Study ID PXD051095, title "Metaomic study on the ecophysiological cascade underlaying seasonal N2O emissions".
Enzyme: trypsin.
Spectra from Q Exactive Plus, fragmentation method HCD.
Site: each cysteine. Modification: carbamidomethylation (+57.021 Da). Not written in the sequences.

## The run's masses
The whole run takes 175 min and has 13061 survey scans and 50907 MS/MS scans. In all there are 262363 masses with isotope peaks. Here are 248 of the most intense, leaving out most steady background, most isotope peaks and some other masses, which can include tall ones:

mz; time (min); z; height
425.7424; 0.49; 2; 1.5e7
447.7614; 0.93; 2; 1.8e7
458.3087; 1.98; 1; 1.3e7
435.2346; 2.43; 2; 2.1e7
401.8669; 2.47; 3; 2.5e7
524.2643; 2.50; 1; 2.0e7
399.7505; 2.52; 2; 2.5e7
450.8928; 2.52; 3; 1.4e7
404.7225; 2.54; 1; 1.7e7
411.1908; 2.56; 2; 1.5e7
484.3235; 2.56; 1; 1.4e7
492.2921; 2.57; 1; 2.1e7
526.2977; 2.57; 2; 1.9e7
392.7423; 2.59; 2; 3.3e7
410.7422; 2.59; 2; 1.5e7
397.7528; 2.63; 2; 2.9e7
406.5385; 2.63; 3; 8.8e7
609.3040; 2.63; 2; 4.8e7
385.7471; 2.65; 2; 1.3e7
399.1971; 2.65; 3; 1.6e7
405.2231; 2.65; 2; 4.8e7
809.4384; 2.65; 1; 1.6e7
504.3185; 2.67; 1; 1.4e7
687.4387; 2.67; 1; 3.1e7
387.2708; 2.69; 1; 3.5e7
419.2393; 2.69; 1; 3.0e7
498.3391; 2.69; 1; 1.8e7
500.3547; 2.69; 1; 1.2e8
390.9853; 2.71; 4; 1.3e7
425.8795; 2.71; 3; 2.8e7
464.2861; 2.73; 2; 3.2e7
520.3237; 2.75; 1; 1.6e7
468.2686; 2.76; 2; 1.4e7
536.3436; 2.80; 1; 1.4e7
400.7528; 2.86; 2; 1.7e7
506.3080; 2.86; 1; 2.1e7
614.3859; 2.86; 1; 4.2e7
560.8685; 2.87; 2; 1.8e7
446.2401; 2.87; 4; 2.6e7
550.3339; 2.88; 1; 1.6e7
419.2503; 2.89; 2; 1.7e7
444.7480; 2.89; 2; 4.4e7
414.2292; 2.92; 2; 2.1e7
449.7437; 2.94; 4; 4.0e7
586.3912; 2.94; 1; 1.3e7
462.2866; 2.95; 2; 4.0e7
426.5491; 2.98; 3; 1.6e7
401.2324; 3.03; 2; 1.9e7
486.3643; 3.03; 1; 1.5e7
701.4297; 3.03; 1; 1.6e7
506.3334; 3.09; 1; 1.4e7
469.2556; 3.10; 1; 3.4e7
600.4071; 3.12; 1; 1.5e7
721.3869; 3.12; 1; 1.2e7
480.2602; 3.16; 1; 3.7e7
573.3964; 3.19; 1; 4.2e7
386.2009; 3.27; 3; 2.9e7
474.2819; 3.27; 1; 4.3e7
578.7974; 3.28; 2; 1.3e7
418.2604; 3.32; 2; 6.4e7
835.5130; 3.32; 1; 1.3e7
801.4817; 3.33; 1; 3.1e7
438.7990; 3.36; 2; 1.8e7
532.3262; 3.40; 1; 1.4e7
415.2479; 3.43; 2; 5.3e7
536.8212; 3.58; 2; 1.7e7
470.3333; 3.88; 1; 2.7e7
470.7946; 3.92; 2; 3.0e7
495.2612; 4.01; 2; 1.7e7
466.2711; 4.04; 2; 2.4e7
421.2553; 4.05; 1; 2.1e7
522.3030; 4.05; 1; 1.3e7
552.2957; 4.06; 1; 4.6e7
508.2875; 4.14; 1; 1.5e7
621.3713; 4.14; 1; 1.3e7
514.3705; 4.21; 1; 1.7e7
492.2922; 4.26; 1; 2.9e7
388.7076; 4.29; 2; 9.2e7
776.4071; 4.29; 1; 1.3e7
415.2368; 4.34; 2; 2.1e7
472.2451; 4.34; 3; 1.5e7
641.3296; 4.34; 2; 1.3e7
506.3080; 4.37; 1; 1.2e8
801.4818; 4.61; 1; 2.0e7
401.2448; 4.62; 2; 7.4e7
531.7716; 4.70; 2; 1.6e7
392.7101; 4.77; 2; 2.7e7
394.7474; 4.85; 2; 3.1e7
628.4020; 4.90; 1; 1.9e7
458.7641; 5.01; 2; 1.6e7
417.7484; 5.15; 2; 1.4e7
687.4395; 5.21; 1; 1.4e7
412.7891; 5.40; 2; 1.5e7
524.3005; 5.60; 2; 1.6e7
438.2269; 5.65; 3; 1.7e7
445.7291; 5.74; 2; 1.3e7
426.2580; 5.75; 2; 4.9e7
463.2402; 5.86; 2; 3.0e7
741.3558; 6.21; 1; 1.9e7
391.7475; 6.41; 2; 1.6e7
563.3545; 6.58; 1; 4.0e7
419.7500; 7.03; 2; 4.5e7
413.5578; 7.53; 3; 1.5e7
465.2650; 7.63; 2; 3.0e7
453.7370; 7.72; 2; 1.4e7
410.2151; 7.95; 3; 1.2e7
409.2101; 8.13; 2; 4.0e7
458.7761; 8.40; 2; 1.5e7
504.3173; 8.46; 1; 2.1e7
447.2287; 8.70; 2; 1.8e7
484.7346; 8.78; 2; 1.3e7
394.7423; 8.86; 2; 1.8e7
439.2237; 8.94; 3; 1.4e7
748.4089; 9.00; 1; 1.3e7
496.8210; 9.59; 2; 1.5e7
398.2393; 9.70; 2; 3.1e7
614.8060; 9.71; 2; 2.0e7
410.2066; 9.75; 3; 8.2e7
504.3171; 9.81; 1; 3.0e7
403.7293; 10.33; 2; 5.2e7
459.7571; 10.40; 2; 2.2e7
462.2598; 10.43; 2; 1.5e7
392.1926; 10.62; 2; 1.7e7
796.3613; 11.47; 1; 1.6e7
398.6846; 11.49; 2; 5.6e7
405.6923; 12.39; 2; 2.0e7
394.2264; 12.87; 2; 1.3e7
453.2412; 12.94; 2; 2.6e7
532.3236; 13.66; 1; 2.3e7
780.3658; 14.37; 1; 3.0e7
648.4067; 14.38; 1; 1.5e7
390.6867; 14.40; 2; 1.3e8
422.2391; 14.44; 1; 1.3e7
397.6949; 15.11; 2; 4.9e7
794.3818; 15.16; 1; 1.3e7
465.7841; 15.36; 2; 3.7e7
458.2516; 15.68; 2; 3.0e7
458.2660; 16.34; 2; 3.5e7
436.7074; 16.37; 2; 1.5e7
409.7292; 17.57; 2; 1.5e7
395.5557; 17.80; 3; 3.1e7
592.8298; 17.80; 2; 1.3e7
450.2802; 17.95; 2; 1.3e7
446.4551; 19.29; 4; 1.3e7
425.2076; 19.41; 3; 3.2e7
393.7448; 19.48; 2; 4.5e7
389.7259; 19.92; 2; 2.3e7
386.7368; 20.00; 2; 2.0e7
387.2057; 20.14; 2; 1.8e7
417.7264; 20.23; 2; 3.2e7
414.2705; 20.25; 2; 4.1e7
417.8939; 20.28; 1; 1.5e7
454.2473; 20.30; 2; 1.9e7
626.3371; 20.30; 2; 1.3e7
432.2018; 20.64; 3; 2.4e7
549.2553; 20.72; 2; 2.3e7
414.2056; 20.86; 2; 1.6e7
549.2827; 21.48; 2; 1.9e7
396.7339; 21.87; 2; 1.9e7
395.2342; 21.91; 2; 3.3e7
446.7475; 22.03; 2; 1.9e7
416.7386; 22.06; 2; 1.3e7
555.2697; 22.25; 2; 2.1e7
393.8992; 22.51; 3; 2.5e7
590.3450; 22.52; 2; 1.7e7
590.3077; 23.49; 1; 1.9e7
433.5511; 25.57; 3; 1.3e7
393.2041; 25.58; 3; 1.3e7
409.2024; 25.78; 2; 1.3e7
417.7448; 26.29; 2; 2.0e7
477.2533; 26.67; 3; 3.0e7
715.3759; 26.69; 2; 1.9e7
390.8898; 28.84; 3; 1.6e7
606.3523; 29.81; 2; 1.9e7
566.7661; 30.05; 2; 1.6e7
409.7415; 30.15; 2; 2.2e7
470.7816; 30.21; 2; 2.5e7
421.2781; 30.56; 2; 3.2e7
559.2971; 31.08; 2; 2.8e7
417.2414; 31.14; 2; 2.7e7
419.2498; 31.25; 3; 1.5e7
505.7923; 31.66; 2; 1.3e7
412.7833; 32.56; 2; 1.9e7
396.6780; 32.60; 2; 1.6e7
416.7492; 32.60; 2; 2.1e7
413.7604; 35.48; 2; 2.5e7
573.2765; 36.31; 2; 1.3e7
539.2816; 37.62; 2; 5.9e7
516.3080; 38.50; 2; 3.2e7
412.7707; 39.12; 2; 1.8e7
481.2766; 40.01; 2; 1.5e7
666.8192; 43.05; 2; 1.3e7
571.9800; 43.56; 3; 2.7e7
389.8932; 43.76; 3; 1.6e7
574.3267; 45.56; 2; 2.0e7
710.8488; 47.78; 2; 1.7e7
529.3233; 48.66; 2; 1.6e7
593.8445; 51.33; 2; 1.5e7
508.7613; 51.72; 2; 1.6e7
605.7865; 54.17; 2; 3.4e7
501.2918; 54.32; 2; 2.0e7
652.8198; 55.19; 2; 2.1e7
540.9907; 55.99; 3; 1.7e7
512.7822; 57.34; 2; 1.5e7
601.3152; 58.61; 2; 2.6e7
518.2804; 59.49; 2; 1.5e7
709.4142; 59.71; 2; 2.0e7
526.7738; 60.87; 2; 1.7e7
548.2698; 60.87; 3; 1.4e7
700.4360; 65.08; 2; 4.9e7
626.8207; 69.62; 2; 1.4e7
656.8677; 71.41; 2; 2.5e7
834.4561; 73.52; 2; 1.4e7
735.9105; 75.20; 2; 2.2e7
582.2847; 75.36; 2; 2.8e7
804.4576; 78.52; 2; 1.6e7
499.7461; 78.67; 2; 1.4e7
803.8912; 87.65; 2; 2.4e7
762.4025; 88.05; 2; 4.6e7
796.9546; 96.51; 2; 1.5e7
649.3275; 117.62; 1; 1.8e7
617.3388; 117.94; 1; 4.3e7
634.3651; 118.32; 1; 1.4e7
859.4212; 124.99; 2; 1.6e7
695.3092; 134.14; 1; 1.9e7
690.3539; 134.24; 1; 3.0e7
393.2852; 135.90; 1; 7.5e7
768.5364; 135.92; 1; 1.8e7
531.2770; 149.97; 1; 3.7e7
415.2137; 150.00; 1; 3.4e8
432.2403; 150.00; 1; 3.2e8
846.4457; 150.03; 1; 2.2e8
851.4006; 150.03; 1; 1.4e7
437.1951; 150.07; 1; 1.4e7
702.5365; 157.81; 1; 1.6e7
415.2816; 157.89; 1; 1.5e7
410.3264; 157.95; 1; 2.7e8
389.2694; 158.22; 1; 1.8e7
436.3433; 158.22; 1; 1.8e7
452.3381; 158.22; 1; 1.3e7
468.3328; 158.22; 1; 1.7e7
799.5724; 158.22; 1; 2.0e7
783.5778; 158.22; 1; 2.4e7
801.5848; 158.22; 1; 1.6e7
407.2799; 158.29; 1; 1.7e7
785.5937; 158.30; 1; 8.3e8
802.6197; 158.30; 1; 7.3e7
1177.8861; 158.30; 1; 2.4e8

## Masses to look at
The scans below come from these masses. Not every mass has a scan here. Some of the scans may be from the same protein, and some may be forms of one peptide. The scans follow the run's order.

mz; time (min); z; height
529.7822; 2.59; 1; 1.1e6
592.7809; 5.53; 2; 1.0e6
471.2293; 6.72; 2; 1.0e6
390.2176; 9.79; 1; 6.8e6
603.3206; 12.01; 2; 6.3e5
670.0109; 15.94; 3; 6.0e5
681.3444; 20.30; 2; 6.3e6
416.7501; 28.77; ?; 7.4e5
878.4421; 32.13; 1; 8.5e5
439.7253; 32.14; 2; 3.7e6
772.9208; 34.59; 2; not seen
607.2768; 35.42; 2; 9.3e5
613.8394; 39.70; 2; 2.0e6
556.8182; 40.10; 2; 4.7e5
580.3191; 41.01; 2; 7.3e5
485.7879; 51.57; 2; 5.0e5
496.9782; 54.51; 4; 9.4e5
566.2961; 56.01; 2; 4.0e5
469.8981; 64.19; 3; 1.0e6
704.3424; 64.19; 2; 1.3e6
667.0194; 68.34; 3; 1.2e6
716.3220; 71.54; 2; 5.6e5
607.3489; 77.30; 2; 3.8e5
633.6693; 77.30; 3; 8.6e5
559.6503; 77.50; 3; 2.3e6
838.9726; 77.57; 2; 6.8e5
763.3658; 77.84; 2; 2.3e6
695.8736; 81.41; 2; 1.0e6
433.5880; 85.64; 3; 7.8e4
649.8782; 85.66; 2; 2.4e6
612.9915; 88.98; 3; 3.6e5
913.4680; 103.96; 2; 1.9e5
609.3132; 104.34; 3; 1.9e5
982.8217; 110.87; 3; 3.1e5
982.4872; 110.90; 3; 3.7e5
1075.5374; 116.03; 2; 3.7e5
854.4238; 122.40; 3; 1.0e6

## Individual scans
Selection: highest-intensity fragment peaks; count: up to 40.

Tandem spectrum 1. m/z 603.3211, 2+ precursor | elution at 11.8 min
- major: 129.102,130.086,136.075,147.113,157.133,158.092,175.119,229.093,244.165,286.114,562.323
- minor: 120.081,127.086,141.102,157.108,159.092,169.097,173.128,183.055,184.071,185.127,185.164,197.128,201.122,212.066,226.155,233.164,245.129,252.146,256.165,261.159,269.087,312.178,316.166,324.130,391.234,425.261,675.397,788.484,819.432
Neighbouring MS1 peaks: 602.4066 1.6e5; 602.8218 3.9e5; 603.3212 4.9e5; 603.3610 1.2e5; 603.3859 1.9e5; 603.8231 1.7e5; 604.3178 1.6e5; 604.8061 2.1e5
Fragment ions: 175.119 y1, 312.178 y2, 425.261 y3, 562.323 y4, 675.397 y5, 788.484 y6, 229.093 b2, 286.114 b3, 157.108 y1-H2O, 158.092 y1-NH3, 212.066 b2-NH3, 269.087 b3-NH3
Hits:
#1 NNGMLLHIHR selected as M+1 (99%)

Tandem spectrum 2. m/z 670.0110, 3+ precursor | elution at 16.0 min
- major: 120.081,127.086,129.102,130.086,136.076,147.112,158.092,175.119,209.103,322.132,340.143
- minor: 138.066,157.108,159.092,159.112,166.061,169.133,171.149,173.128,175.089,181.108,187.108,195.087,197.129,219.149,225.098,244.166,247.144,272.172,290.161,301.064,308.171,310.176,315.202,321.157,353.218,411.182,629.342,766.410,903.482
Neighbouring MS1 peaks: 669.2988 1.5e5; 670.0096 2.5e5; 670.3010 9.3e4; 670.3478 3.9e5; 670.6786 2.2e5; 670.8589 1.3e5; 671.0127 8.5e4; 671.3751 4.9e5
Fragment ions: 175.119 y1, 629.342 y5, 766.410 y6, 903.482 y7, 340.143 b3, 411.182 b4, 157.108 y1-H2O, 158.092 y1-NH3, 322.132 b3-H2O, 175.089 a2, 308.171 HAV internal, 120.081 imm(F)
Hits:
#1 AMHAVLDRNPHHGIHFR (90%)

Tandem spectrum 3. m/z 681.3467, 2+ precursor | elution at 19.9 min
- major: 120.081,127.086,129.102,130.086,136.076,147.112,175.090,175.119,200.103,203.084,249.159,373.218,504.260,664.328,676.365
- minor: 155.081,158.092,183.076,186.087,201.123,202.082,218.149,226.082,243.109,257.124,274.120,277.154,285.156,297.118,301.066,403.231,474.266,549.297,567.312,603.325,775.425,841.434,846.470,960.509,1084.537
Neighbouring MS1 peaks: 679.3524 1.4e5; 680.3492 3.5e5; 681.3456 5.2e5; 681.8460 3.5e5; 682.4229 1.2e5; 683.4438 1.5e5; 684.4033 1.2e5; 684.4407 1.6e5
Fragment ions: 147.112 y1, 218.149 y2, 403.231 y4, 474.266 y5, 676.365 y7, 775.425 y8, 846.470 y9, 960.509 y10, 203.084 b2, 274.120 b3, 129.102 y1-H2O, 130.086 y1-NH3, 201.123 y2-NH3, 175.090 a2, 257.124 ANA internal, 285.156 NAV internal
Hits:
#1 AMAQNAVTTANAAK (99%)

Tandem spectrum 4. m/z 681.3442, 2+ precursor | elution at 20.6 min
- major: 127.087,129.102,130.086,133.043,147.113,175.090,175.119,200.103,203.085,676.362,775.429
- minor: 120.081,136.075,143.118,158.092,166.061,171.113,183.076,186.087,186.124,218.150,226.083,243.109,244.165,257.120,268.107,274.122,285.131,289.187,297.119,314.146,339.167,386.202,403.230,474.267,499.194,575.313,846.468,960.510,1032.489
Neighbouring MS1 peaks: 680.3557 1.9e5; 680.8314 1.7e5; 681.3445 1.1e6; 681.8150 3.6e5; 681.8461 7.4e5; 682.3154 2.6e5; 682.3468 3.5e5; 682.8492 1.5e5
Same precursor as scan 3. Recurring here: that scan's y1, y2, y4, y5, y7, y8, y9 and y10.
Fragment ions: 147.113 y1, 218.150 y2, 289.187 y3, 403.230 y4, 474.267 y5, 575.313 y6, 676.362 y7, 775.429 y8, 846.468 y9, 960.510 y10, 203.085 b2, 274.122 b3, 129.102 y1-H2O, 130.086 y1-NH3, 386.202 y4-NH3, 499.194 b5-NH3, 175.090 a2, 143.118 AV-CO internal, 158.092 NA-CO internal, 171.113 AV internal, 186.087 NA internal, 200.103 AQ internal, 243.109 QN internal, 314.146 AQN internal
Hits:
#1 AMAQNAVTTANAAK (99%)

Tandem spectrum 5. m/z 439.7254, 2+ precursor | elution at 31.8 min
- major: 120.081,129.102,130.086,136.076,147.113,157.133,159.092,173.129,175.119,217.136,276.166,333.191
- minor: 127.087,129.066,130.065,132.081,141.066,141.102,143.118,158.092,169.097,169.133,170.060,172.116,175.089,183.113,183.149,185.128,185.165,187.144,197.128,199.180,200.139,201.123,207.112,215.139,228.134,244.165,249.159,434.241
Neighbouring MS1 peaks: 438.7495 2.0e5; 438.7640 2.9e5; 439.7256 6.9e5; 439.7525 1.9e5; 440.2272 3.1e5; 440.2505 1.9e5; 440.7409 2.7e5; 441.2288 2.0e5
Fragment ions: 147.113 y1, 333.191 y2, 434.241 y3, 185.128 b2, 129.102 y1-H2O, 130.086 y1-NH3, 157.133 a2, 159.092 imm(W)
Hits:
#1 IAMETWK (90%)

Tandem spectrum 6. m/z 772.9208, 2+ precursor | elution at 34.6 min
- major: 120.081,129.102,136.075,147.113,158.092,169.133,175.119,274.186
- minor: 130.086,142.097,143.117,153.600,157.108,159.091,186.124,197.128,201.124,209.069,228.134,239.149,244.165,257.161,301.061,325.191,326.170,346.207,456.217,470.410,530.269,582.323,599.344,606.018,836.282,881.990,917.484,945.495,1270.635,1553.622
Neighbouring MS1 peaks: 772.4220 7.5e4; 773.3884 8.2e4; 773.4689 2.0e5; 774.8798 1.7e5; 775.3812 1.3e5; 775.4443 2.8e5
Fragment ions: 175.119 y1, 274.186 y2, 599.344 y5, 945.495 b9, 1270.635 b12, 157.108 y1-H2O, 158.092 y1-NH3, 257.161 y2-NH3, 582.323 y5-NH3, 239.149 b2-NH3, 169.133 VP-CO internal, 197.128 VP internal, 228.134 QV internal, 326.170 PVE internal, 136.075 imm(Y)
Hits:
#1 RVGGANYQVPVEVR selected as M+1 (60%)
#2 something else (40%)

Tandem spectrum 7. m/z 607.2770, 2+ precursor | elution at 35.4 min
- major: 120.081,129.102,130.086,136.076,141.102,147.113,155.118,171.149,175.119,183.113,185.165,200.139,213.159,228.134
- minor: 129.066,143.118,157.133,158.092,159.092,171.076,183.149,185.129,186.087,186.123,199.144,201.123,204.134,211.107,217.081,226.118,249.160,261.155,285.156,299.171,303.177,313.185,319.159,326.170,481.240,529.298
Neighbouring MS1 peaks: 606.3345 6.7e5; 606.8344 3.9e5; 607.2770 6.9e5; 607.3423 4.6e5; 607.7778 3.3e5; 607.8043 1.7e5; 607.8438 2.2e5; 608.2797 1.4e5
Fragment ions: 147.113 y1, 204.134 y2, 217.081 b2, 129.102 y1-H2O, 130.086 y1-NH3, 186.123 y2-H2O, 136.076 imm(Y)
Hits:
#1 TDVEQAYAMGK selected as M+1 (25%)
#2 TDVEQ[Deamidated]AYAMGK (15%)
#3 something else (60%)
A deamidated peptide is hard to tell from a heavier isotope of the unmodified one.

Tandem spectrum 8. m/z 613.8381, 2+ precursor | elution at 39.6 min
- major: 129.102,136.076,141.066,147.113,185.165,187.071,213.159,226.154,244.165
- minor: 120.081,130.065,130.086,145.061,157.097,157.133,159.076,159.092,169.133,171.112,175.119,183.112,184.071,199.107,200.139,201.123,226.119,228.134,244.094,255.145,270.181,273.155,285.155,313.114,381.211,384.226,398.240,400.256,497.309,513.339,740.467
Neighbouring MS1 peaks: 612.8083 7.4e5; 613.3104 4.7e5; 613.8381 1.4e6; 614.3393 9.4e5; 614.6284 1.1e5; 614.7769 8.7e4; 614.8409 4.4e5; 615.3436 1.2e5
Fragment ions: 147.113 y1, 244.165 y2, 400.256 y4, 513.339 y5, 740.467 y7, 187.071 b2, 244.094 b3, 129.102 y1-H2O, 130.086 y1-NH3, 226.154 y2-H2O, 313.114 b4-H2O, 159.076 a2, 270.181 VIG internal, 285.155 GVQ internal, 384.226 GVQV internal, 398.240 QVIG internal
Hits:
#1 ADGSGVQVIGVPK (99%)

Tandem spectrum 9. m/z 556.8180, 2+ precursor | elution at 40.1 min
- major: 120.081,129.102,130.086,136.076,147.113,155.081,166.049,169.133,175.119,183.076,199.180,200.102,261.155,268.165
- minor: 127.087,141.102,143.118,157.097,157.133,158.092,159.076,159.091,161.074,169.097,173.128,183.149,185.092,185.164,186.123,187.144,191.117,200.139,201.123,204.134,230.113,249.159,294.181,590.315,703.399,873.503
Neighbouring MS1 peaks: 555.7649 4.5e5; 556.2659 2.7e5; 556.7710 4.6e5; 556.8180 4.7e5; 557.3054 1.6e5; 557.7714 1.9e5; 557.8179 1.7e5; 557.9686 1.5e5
Fragment ions: 147.113 y1, 590.315 y6, 703.399 y7, 873.503 y9, 129.102 y1-H2O, 130.086 y1-NH3
Hits:
#1 AAPGLLGSEGIK (90%)

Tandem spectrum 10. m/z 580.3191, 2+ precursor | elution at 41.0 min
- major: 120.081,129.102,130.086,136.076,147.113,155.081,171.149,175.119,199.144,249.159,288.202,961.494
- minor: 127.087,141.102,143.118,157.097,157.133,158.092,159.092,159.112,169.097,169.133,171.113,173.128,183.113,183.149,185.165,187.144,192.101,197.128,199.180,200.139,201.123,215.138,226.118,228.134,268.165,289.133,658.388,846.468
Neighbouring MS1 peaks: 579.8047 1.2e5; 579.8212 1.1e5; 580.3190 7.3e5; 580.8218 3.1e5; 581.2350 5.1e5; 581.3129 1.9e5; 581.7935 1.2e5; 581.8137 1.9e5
Fragment ions: 175.119 y1, 288.202 y2, 658.388 y6, 846.468 y8, 961.494 y9, 199.144 b2, 158.092 y1-NH3, 171.149 a2
Hits:
#1 VVDSTGALELR (99%)

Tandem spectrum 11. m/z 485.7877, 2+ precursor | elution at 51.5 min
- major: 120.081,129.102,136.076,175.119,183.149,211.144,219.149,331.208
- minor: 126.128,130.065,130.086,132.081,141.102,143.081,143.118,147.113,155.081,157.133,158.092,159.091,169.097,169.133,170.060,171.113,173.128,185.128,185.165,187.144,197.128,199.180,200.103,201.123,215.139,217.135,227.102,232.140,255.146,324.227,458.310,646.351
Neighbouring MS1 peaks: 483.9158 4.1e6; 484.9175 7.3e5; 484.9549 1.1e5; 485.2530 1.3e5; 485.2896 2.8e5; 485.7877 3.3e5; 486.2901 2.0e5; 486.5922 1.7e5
Fragment ions: 175.119 y1, 232.140 y2, 458.310 y4, 158.092 y1-NH3, 129.102 a2
Hits:
#1 GVENILIGR (30%)
#2 NLVGEILGR (15%)
#3 something else (55%)
Different peptides fit this precursor.

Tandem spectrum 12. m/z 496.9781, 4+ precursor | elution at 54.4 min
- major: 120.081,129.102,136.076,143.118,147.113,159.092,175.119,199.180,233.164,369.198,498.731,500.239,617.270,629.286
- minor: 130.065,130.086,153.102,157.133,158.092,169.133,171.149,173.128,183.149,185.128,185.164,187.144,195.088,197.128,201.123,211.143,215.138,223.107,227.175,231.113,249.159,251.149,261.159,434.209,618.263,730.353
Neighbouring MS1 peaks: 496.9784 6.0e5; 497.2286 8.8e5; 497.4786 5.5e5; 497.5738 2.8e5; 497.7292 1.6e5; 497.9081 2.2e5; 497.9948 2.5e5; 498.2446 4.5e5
Fragment ions: 175.119 y1, 369.198 y3, 500.239 y4, 617.270 b5, 730.353 b6, 434.209 b7++, 498.731 b8++, 629.286 b10++, 158.092 y1-NH3, 195.088 GH internal, 251.149 LH internal, 120.081 imm(F)
Hits:
#1 MRVDDLHEFNPMMGHR (99%)

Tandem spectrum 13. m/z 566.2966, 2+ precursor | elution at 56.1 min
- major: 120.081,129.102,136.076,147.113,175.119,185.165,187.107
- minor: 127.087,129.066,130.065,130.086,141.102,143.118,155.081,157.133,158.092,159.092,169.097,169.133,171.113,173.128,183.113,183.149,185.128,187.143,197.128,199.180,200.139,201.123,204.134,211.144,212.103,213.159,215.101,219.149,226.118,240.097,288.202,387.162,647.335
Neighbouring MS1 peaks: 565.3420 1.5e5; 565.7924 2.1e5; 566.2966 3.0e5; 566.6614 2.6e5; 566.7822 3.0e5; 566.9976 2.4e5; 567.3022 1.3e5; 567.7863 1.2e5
Fragment ions: nothing assigned
Hits: none found

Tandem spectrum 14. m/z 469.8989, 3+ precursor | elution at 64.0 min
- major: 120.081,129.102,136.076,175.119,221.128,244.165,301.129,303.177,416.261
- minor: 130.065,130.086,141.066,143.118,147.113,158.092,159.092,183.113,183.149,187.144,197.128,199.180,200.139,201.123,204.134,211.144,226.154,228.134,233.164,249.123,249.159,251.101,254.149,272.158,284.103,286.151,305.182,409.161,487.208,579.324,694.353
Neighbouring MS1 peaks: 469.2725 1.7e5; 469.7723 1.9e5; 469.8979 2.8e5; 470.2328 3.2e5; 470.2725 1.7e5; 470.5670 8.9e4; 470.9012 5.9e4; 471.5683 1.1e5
Fragment ions: 175.119 y1, 303.177 y2, 416.261 y3, 579.324 y4, 694.353 y5, 301.129 b2, 487.208 b3, 158.092 y1-NH3, 286.151 y2-NH3, 228.134 GVA internal, 136.076 imm(Y), 159.092 imm(W)
Hits:
#1 YHWGVADYLQR (99%)

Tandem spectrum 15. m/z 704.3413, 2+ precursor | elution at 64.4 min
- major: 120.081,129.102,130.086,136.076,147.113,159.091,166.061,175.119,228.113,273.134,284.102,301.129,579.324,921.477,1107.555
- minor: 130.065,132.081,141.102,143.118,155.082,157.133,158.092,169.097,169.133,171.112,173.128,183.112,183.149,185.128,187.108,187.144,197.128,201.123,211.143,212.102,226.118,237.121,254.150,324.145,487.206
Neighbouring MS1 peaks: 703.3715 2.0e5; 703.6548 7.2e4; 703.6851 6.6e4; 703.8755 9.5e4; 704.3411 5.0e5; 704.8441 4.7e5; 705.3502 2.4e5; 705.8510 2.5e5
The same neutral mass as scan 14, in a different charge state and at about the same time. Recurring here: that scan's b2, b3, y1 and y4.
Fragment ions: 175.119 y1, 579.324 y4, 921.477 y8, 1107.555 y9, 301.129 b2, 487.206 b3, 158.092 y1-NH3, 273.134 a2, 143.118 VA-CO internal, 171.112 VA internal, 324.145 HW internal, 136.076 imm(Y), 159.091 imm(W)
Hits:
#1 YHWGVADYLQR (70%)
#2 something else (30%)

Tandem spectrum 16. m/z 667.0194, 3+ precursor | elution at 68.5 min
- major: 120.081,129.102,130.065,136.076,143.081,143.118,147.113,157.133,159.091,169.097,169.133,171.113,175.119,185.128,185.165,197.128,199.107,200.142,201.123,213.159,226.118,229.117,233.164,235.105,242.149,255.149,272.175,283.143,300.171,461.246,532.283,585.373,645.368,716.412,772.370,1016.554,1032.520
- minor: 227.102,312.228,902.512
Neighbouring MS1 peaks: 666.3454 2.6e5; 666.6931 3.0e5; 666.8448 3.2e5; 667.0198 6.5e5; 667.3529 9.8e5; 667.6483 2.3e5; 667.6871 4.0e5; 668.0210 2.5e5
Fragment ions: 175.119 y1, 585.373 y5, 716.412 y6, 902.512 y8, 1016.554 y9, 143.081 b2, 242.149 b3, 136.076 imm(Y)
Hits:
#1 AAVEYALAGHNSVMPTIVR (90%)

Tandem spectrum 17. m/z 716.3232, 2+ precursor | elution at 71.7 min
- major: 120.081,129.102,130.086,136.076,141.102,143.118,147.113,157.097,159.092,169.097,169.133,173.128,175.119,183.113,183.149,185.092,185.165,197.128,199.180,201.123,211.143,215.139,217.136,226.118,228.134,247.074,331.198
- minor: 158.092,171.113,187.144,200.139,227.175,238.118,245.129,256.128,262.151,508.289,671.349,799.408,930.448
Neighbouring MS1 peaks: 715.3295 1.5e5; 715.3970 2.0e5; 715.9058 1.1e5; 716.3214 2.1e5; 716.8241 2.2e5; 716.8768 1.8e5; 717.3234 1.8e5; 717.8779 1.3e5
Fragment ions: 175.119 y1, 262.151 y2, 508.289 y4, 671.349 y5, 799.408 y6, 930.448 y7, 247.074 b2, 158.092 y1-NH3, 238.118 SPA-H2O internal, 256.128 SPA internal, 120.081 imm(F), 136.076 imm(Y)
Hits:
#1 MDSPAMQYFVSR (99%)

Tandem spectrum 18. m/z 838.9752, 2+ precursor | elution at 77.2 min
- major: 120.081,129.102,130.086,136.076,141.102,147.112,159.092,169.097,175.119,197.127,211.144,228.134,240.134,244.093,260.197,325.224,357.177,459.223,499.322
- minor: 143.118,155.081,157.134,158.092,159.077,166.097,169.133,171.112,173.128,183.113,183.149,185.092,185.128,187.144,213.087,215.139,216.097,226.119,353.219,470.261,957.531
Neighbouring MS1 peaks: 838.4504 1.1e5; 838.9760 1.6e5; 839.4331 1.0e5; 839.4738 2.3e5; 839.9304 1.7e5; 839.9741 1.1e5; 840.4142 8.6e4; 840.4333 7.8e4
Fragment ions: 147.112 y1, 260.197 y2, 499.322 y5, 957.531 y9, 228.134 b2, 357.177 b3, 470.261 b4, 129.102 y1-H2O, 130.086 y1-NH3, 240.134 PAA internal, 353.219 PAAI internal, 459.223 PVFD internal, 120.081 imm(F)
Hits:
#1 LNELLHPVFDPAAIK (98%)

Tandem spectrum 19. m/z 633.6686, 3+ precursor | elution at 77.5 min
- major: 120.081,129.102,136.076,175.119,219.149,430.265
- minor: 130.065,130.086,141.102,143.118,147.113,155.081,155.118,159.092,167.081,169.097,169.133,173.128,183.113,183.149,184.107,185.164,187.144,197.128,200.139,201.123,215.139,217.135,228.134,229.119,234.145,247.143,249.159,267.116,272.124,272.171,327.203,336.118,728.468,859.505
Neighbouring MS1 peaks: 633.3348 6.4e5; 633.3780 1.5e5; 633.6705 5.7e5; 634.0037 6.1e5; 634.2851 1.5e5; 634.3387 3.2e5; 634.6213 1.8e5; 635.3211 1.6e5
Fragment ions: 147.113 y1, 234.145 y2, 430.265 y4, 728.468 y7, 859.505 y8, 247.143 b2, 129.102 y1-H2O, 130.086 y1-NH3, 219.149 a2, 169.133 PV-CO internal, 197.128 PV internal, 200.139 VQ-CO internal, 228.134 VQ internal, 272.124 GDV internal, 336.118 YGD internal, 120.081 imm(F), 136.076 imm(Y)
Hits:
#1 FVQMYGDVVMGLKPVSK selected as M+1 (90%)

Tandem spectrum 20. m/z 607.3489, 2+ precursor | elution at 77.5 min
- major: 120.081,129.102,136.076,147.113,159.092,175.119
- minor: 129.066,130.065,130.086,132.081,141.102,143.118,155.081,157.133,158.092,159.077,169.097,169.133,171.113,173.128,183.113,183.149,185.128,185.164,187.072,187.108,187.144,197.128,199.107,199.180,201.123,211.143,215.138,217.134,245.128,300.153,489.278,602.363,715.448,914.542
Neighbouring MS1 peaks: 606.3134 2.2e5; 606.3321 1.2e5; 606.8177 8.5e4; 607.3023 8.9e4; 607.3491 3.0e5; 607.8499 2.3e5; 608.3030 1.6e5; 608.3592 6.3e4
Fragment ions: 175.119 y1, 489.278 y4, 602.363 y5, 715.448 y6, 914.542 y8, 187.072 b2, 300.153 b3, 158.092 y1-NH3, 159.077 a2
Hits:
#1 DAIAQILLNSR (75%)
#2 something else (25%)

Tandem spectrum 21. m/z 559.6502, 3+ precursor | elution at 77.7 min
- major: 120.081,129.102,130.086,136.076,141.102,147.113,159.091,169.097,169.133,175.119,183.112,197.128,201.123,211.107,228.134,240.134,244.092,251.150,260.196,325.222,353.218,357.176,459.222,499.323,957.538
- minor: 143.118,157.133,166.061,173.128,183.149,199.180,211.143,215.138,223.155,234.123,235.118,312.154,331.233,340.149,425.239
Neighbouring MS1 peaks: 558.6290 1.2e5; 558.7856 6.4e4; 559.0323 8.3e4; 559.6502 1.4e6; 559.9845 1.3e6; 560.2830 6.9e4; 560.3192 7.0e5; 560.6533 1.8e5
Same neutral mass as scan 18, in a different charge state and at about the same time. Shared peaks include scan 18's b2, b3, y1, y2, y5 and y9.
Fragment ions: 147.113 y1, 260.196 y2, 331.233 y3, 499.323 y5, 957.538 y9, 228.134 b2, 357.176 b3, 129.102 y1-H2O, 130.086 y1-NH3, 211.107 b2-NH3, 340.149 b3-NH3, 240.134 PAA internal, 353.218 PAAI internal, 459.222 PVFD internal, 120.081 imm(F)
Hits:
#1 LNELLHPVFDPAAIK (99%)

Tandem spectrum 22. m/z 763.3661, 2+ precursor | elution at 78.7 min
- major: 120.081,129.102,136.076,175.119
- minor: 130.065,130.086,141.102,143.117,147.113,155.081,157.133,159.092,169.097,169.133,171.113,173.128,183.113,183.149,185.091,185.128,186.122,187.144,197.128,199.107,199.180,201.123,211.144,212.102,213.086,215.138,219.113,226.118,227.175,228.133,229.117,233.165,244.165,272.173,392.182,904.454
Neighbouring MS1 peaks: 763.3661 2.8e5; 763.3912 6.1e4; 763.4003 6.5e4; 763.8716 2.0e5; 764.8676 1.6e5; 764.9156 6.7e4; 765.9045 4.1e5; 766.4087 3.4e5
Fragment ions: 175.119 y1, 272.173 y2, 904.454 y8, 229.117 b2, 392.182 b3, 201.123 a2, 136.076 imm(Y)
Hits:
#1 IDYMVGTMIETPR (45%)
#2 something else (55%)

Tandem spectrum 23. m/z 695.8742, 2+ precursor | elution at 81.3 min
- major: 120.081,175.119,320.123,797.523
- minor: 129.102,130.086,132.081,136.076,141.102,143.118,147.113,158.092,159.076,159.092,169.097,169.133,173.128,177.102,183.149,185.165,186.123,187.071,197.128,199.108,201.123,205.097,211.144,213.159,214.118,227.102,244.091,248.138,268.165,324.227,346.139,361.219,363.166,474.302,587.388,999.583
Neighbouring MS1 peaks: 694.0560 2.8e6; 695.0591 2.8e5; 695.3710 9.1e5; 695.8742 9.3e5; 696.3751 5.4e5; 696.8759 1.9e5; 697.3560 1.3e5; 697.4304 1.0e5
Fragment ions: 175.119 y1, 361.219 y3, 474.302 y4, 587.388 y5, 797.523 y7, 999.583 y9, 205.097 b2, 320.123 b3, 158.092 y1-NH3, 177.102 a2, 159.076 AS internal, 173.128 LS-CO internal, 183.149 PL-CO internal, 187.071 DA internal, 201.123 LS internal, 211.144 PL internal, 244.091 GDA internal, 324.227 PLL internal, 120.081 imm(F)
Hits:
#1 FGDASDPLLLSVR selected as M+1 (95%)

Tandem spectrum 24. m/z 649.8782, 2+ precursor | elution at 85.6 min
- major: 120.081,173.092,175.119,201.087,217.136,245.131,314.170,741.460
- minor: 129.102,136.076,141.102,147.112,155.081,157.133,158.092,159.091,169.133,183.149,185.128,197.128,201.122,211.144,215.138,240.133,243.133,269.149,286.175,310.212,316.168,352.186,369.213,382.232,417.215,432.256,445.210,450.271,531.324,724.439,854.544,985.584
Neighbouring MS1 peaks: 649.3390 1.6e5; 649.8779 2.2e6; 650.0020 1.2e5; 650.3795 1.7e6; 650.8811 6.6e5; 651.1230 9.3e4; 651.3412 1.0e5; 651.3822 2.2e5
Fragment ions: 175.119 y1, 432.256 y4, 531.324 y5, 741.460 y7, 854.544 y8, 985.584 y9, 201.087 b2, 314.170 b3, 445.210 b4, 158.092 y1-NH3, 724.439 y7-NH3, 173.092 a2, 286.175 a3, 417.215 a4, 183.149 IP-CO internal, 201.122 TV internal, 211.144 IP internal, 215.138 EI-CO internal, 217.136 IM-CO internal, 243.133 EI internal, 245.131 IM internal, 310.212 PLV internal
Hits:
#1 AEIMIPLVGTVR (99%)

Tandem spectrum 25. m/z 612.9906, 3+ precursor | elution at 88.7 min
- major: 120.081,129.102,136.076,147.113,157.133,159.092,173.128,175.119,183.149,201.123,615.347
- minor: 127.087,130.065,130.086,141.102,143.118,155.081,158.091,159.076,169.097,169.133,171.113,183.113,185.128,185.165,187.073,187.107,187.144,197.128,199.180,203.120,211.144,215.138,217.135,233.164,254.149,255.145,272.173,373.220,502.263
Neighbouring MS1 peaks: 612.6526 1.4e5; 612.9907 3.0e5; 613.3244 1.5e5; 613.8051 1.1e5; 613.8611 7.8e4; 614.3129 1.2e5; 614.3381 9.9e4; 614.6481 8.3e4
Fragment ions: 175.119 y1, 272.173 y2, 373.220 y3, 502.263 y4, 615.347 y5, 187.073 b2, 158.091 y1-NH3, 255.145 y2-NH3, 159.076 a2, 136.076 imm(Y)
Hits:
#1 GEKLDYLLGTMIETPR selected as M+1 (85%)
#2 something else (15%)

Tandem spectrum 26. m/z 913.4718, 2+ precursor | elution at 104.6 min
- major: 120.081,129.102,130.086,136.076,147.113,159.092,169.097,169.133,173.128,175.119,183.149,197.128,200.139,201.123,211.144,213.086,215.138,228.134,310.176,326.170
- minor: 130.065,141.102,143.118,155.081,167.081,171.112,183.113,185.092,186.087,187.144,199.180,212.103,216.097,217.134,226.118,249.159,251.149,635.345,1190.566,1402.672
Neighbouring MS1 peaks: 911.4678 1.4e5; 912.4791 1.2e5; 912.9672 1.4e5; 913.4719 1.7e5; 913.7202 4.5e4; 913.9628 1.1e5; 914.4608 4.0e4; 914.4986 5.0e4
Fragment ions: 147.113 y1, 310.176 y2, 635.345 y5, 1190.566 b10, 1402.672 b12, 129.102 y1-H2O, 130.086 y1-NH3, 326.170 PDI internal, 120.081 imm(F), 136.076 imm(Y)
Hits:
#1 SRFPSLEELMPDIYK selected as M+1 (40%)
#2 something else (60%)

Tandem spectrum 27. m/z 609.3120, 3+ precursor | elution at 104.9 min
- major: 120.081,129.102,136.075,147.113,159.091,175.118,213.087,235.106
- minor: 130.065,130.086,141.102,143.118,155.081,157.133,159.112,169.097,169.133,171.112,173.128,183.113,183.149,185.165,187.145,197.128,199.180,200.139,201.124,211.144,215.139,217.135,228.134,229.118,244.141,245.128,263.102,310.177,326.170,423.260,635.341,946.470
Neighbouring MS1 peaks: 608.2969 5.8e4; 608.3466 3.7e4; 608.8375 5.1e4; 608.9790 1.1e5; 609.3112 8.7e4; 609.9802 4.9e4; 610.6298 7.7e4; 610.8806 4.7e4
Fragment ions: 147.113 y1, 310.177 y2, 423.260 y3, 635.341 y5, 244.141 b2, 946.470 b8, 129.102 y1-H2O, 130.086 y1-NH3, 326.170 PDI internal, 120.081 imm(F), 136.075 imm(Y)
Hits:
#1 SRFPSLEELMPDIYK selected as M+1 (90%)

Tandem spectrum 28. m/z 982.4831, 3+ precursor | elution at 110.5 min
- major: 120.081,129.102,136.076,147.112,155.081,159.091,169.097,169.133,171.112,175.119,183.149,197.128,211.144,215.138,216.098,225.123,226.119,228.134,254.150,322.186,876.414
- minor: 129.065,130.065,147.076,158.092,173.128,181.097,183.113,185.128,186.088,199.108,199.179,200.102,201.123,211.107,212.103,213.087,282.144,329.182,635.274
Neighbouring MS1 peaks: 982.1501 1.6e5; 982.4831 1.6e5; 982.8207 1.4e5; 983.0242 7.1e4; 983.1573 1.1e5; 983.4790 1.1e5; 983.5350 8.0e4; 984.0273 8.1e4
Fragment ions: 175.119 y1, 635.274 y4, 876.414 y7, 158.092 y1-NH3, 225.123 b2-H2O, 282.144 b3-H2O, 215.138 a2, 216.098 TGG internal, 226.119 GAP internal, 228.134 GGL internal, 329.182 LTGG internal, 136.076 imm(Y), 159.091 imm(W)
Hits:
#1 ELGAPIIMHDYLTGGLTANTGLANWCR selected as M+1 (35%)
#2 ELGAPIIMHDYLTGGLTAN[Deamidated]TGLANWCR (15%)
#3 something else (50%)
A deamidated peptide is hard to tell from a heavier isotope of the unmodified one.

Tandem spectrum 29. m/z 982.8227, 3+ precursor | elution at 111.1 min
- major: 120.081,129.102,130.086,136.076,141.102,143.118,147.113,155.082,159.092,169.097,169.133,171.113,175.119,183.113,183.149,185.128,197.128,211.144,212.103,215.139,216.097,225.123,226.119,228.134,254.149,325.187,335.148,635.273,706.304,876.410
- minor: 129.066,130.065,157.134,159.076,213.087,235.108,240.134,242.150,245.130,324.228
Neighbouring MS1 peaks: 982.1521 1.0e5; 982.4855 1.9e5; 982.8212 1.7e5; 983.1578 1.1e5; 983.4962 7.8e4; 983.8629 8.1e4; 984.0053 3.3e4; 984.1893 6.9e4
Fragment ions: 175.119 y1, 335.148 y2, 635.273 y4, 706.304 y5, 876.410 y7, 225.123 b2-H2O, 215.139 a2, 216.097 TGG internal, 226.119 GAP internal, 228.134 GGL internal, 242.150 LGA internal, 324.228 PII internal, 136.076 imm(Y), 159.092 imm(W)
Hits:
#1 ELGAPIIMHDYLTGGLTANTGLANWCR selected as M+2 (60%)
#2 something else (40%)

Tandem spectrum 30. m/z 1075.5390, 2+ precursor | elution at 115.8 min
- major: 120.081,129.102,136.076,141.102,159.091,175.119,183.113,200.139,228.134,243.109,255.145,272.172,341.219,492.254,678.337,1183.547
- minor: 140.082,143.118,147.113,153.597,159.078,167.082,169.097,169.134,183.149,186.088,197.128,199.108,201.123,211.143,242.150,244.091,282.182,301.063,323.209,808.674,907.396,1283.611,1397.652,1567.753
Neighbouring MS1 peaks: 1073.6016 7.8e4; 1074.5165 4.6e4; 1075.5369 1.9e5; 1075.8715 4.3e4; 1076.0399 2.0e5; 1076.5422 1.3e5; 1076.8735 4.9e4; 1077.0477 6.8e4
Fragment ions: 175.119 y1, 272.172 y2, 492.254 y4, 678.337 y5, 907.396 y7, 1183.547 y9, 1397.652 y11, 1567.753 y13, 228.134 b2, 341.219 b3, 255.145 y2-NH3, 323.209 b3-H2O, 200.139 a2, 186.088 QG internal, 243.109 NQ internal, 136.076 imm(Y), 159.091 imm(W)
Hits:
#1 NLLNQGIDVYLNDWGYPR (99%)

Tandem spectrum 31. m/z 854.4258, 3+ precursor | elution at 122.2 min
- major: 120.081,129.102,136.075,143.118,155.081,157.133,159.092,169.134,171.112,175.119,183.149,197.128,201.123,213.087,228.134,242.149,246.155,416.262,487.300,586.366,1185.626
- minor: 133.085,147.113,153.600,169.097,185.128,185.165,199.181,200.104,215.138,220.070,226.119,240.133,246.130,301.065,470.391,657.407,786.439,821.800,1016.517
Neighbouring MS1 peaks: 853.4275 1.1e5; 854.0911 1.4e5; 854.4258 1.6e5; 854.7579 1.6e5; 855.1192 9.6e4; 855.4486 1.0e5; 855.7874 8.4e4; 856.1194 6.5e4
Fragment ions: 175.119 y1, 246.155 y2, 416.262 y4, 487.300 y5, 586.366 y6, 657.407 y7, 786.439 y8, 1185.626 y12, 228.134 VAG internal, 242.149 AVA internal
Hits:
#1 ASMPGMMDTILNLGLNDEAVAGLAR selected as M+1 (85%)
#2 something else (15%)

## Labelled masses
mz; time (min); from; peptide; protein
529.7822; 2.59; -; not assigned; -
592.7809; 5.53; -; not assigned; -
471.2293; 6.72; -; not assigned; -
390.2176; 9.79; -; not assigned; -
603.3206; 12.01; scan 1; NNGMLLHIHR selected as M+1; cbbL
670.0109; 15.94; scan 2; AMHAVLDRNPHHGIHFR; cbbL
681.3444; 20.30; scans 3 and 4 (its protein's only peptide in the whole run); AMAQNAVTTANAAK; Lipoprotein (A0A6A7RPC4) (rests on one peptide)
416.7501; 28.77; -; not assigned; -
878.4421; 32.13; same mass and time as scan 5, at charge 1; IAMETWK; cbbL
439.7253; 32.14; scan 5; IAMETWK; cbbL
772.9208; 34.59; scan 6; RVGGANYQVPVEVR selected as M+1 (uncertain); rpsG, if the peptide is right
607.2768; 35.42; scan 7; TDVEQAYAMGK selected as M+1 (only a guess); pfp, if the peptide is right
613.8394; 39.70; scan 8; ADGSGVQVIGVPK; pfp
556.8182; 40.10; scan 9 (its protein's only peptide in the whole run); AAPGLLGSEGIK; Glutathione peroxidase (A0ABX1TWG9) (rests on one peptide)
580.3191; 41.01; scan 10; VVDSTGALELR; lpdA
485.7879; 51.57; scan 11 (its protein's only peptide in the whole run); GVENILIGR (only a guess); hybC, if the peptide is right (rests on one peptide)
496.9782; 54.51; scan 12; MRVDDLHEFNPMMGHR; Pyruvate, phosphate dikinase (A0A6A7RVL7)
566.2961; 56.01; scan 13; not assigned; -
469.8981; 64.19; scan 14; YHWGVADYLQR; pfp
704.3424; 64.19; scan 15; YHWGVADYLQR (uncertain); pfp, if the peptide is right
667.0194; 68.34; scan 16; AAVEYALAGHNSVMPTIVR; pfp
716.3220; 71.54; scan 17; MDSPAMQYFVSR; pfp
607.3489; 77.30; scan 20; DAIAQILLNSR (uncertain); -
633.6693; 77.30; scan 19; FVQMYGDVVMGLKPVSK selected as M+1; a variant or close relative of Pyruvate, phosphate dikinase (A0A6A7RVL7)
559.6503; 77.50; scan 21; LNELLHPVFDPAAIK; Pyruvate, phosphate dikinase (A0A6A7RVL7)
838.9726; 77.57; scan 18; LNELLHPVFDPAAIK; Pyruvate, phosphate dikinase (A0A6A7RVL7)
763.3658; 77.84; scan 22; IDYMVGTMIETPR (only a guess); Pyruvate, phosphate dikinase (A0A6A7RVL7), if the peptide is right
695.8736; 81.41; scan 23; FGDASDPLLLSVR selected as M+1; a variant or close relative of Pyruvate, phosphate dikinase (A0A6A7RVL7)
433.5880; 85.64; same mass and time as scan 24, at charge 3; AEIMIPLVGTVR; a variant or close relative of Pyruvate, phosphate dikinase (A0A6A7RVL7)
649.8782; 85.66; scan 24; AEIMIPLVGTVR; a variant or close relative of Pyruvate, phosphate dikinase (A0A6A7RVL7)
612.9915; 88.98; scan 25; GEKLDYLLGTMIETPR selected as M+1; a variant or close relative of Pyruvate, phosphate dikinase (A0A6A7RVL7)
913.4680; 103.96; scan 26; SRFPSLEELMPDIYK selected as M+1 (only a guess); Pyruvate, phosphate dikinase (A0A6A7RVL7), if the peptide is right
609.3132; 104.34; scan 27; SRFPSLEELMPDIYK selected as M+1; Pyruvate, phosphate dikinase (A0A6A7RVL7)
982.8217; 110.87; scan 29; ELGAPIIMHDYLTGGLTANTGLANWCR selected as M+2 (uncertain); cbbL, if the peptide is right
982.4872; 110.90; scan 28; ELGAPIIMHDYLTGGLTANTGLANWCR selected as M+1 (only a guess); cbbL, if the peptide is right
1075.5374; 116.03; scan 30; NLLNQGIDVYLNDWGYPR; Poly(3-hydroxyalkanoate) polymerase subunit PhaC (A0A5S4ETJ4)
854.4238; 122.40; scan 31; ASMPGMMDTILNLGLNDEAVAGLAR selected as M+1; a variant or close relative of Pyruvate, phosphate dikinase (A0A6A7RVL7)

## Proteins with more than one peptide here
- Scans 1, 2 and 5: 3 peptides of Ribulose bisphosphate carboxylase large chain (cbbL, A0A285BXG8, Nitrosomonas ureae). These scans cover residues 279-305 and 450-456 of its 473 residues. Scans 28 and 29 may belong here too.
- Scans 8 and 17: 2 peptides of Pyrophosphate--fructose 6-phosphate 1-phosphotransferase (pfp, A0A080LTU9, Candidatus Accumulibacter). These scans cover residues 207-219 and 513-524 of its 568 residues.
- Scans 12, 18, 19, 21, 23, 24, 25, 27 and 31: 8 peptides of Pyruvate, phosphate dikinase (CRU78_13630, A0A6A7RVL7, Candidatus Accumulibacter) or of its close relatives. Scans 22 and 26 may belong here too.
- Scans 14 and 16: 2 peptides of Pyrophosphate--fructose 6-phosphate 1-phosphotransferase (pfp, A0A1H5S6M5, Nitrosomonas ureae). These scans cover residues 290-300 and 320-338 of its 419 residues. Scans 7 and 15 may belong here too.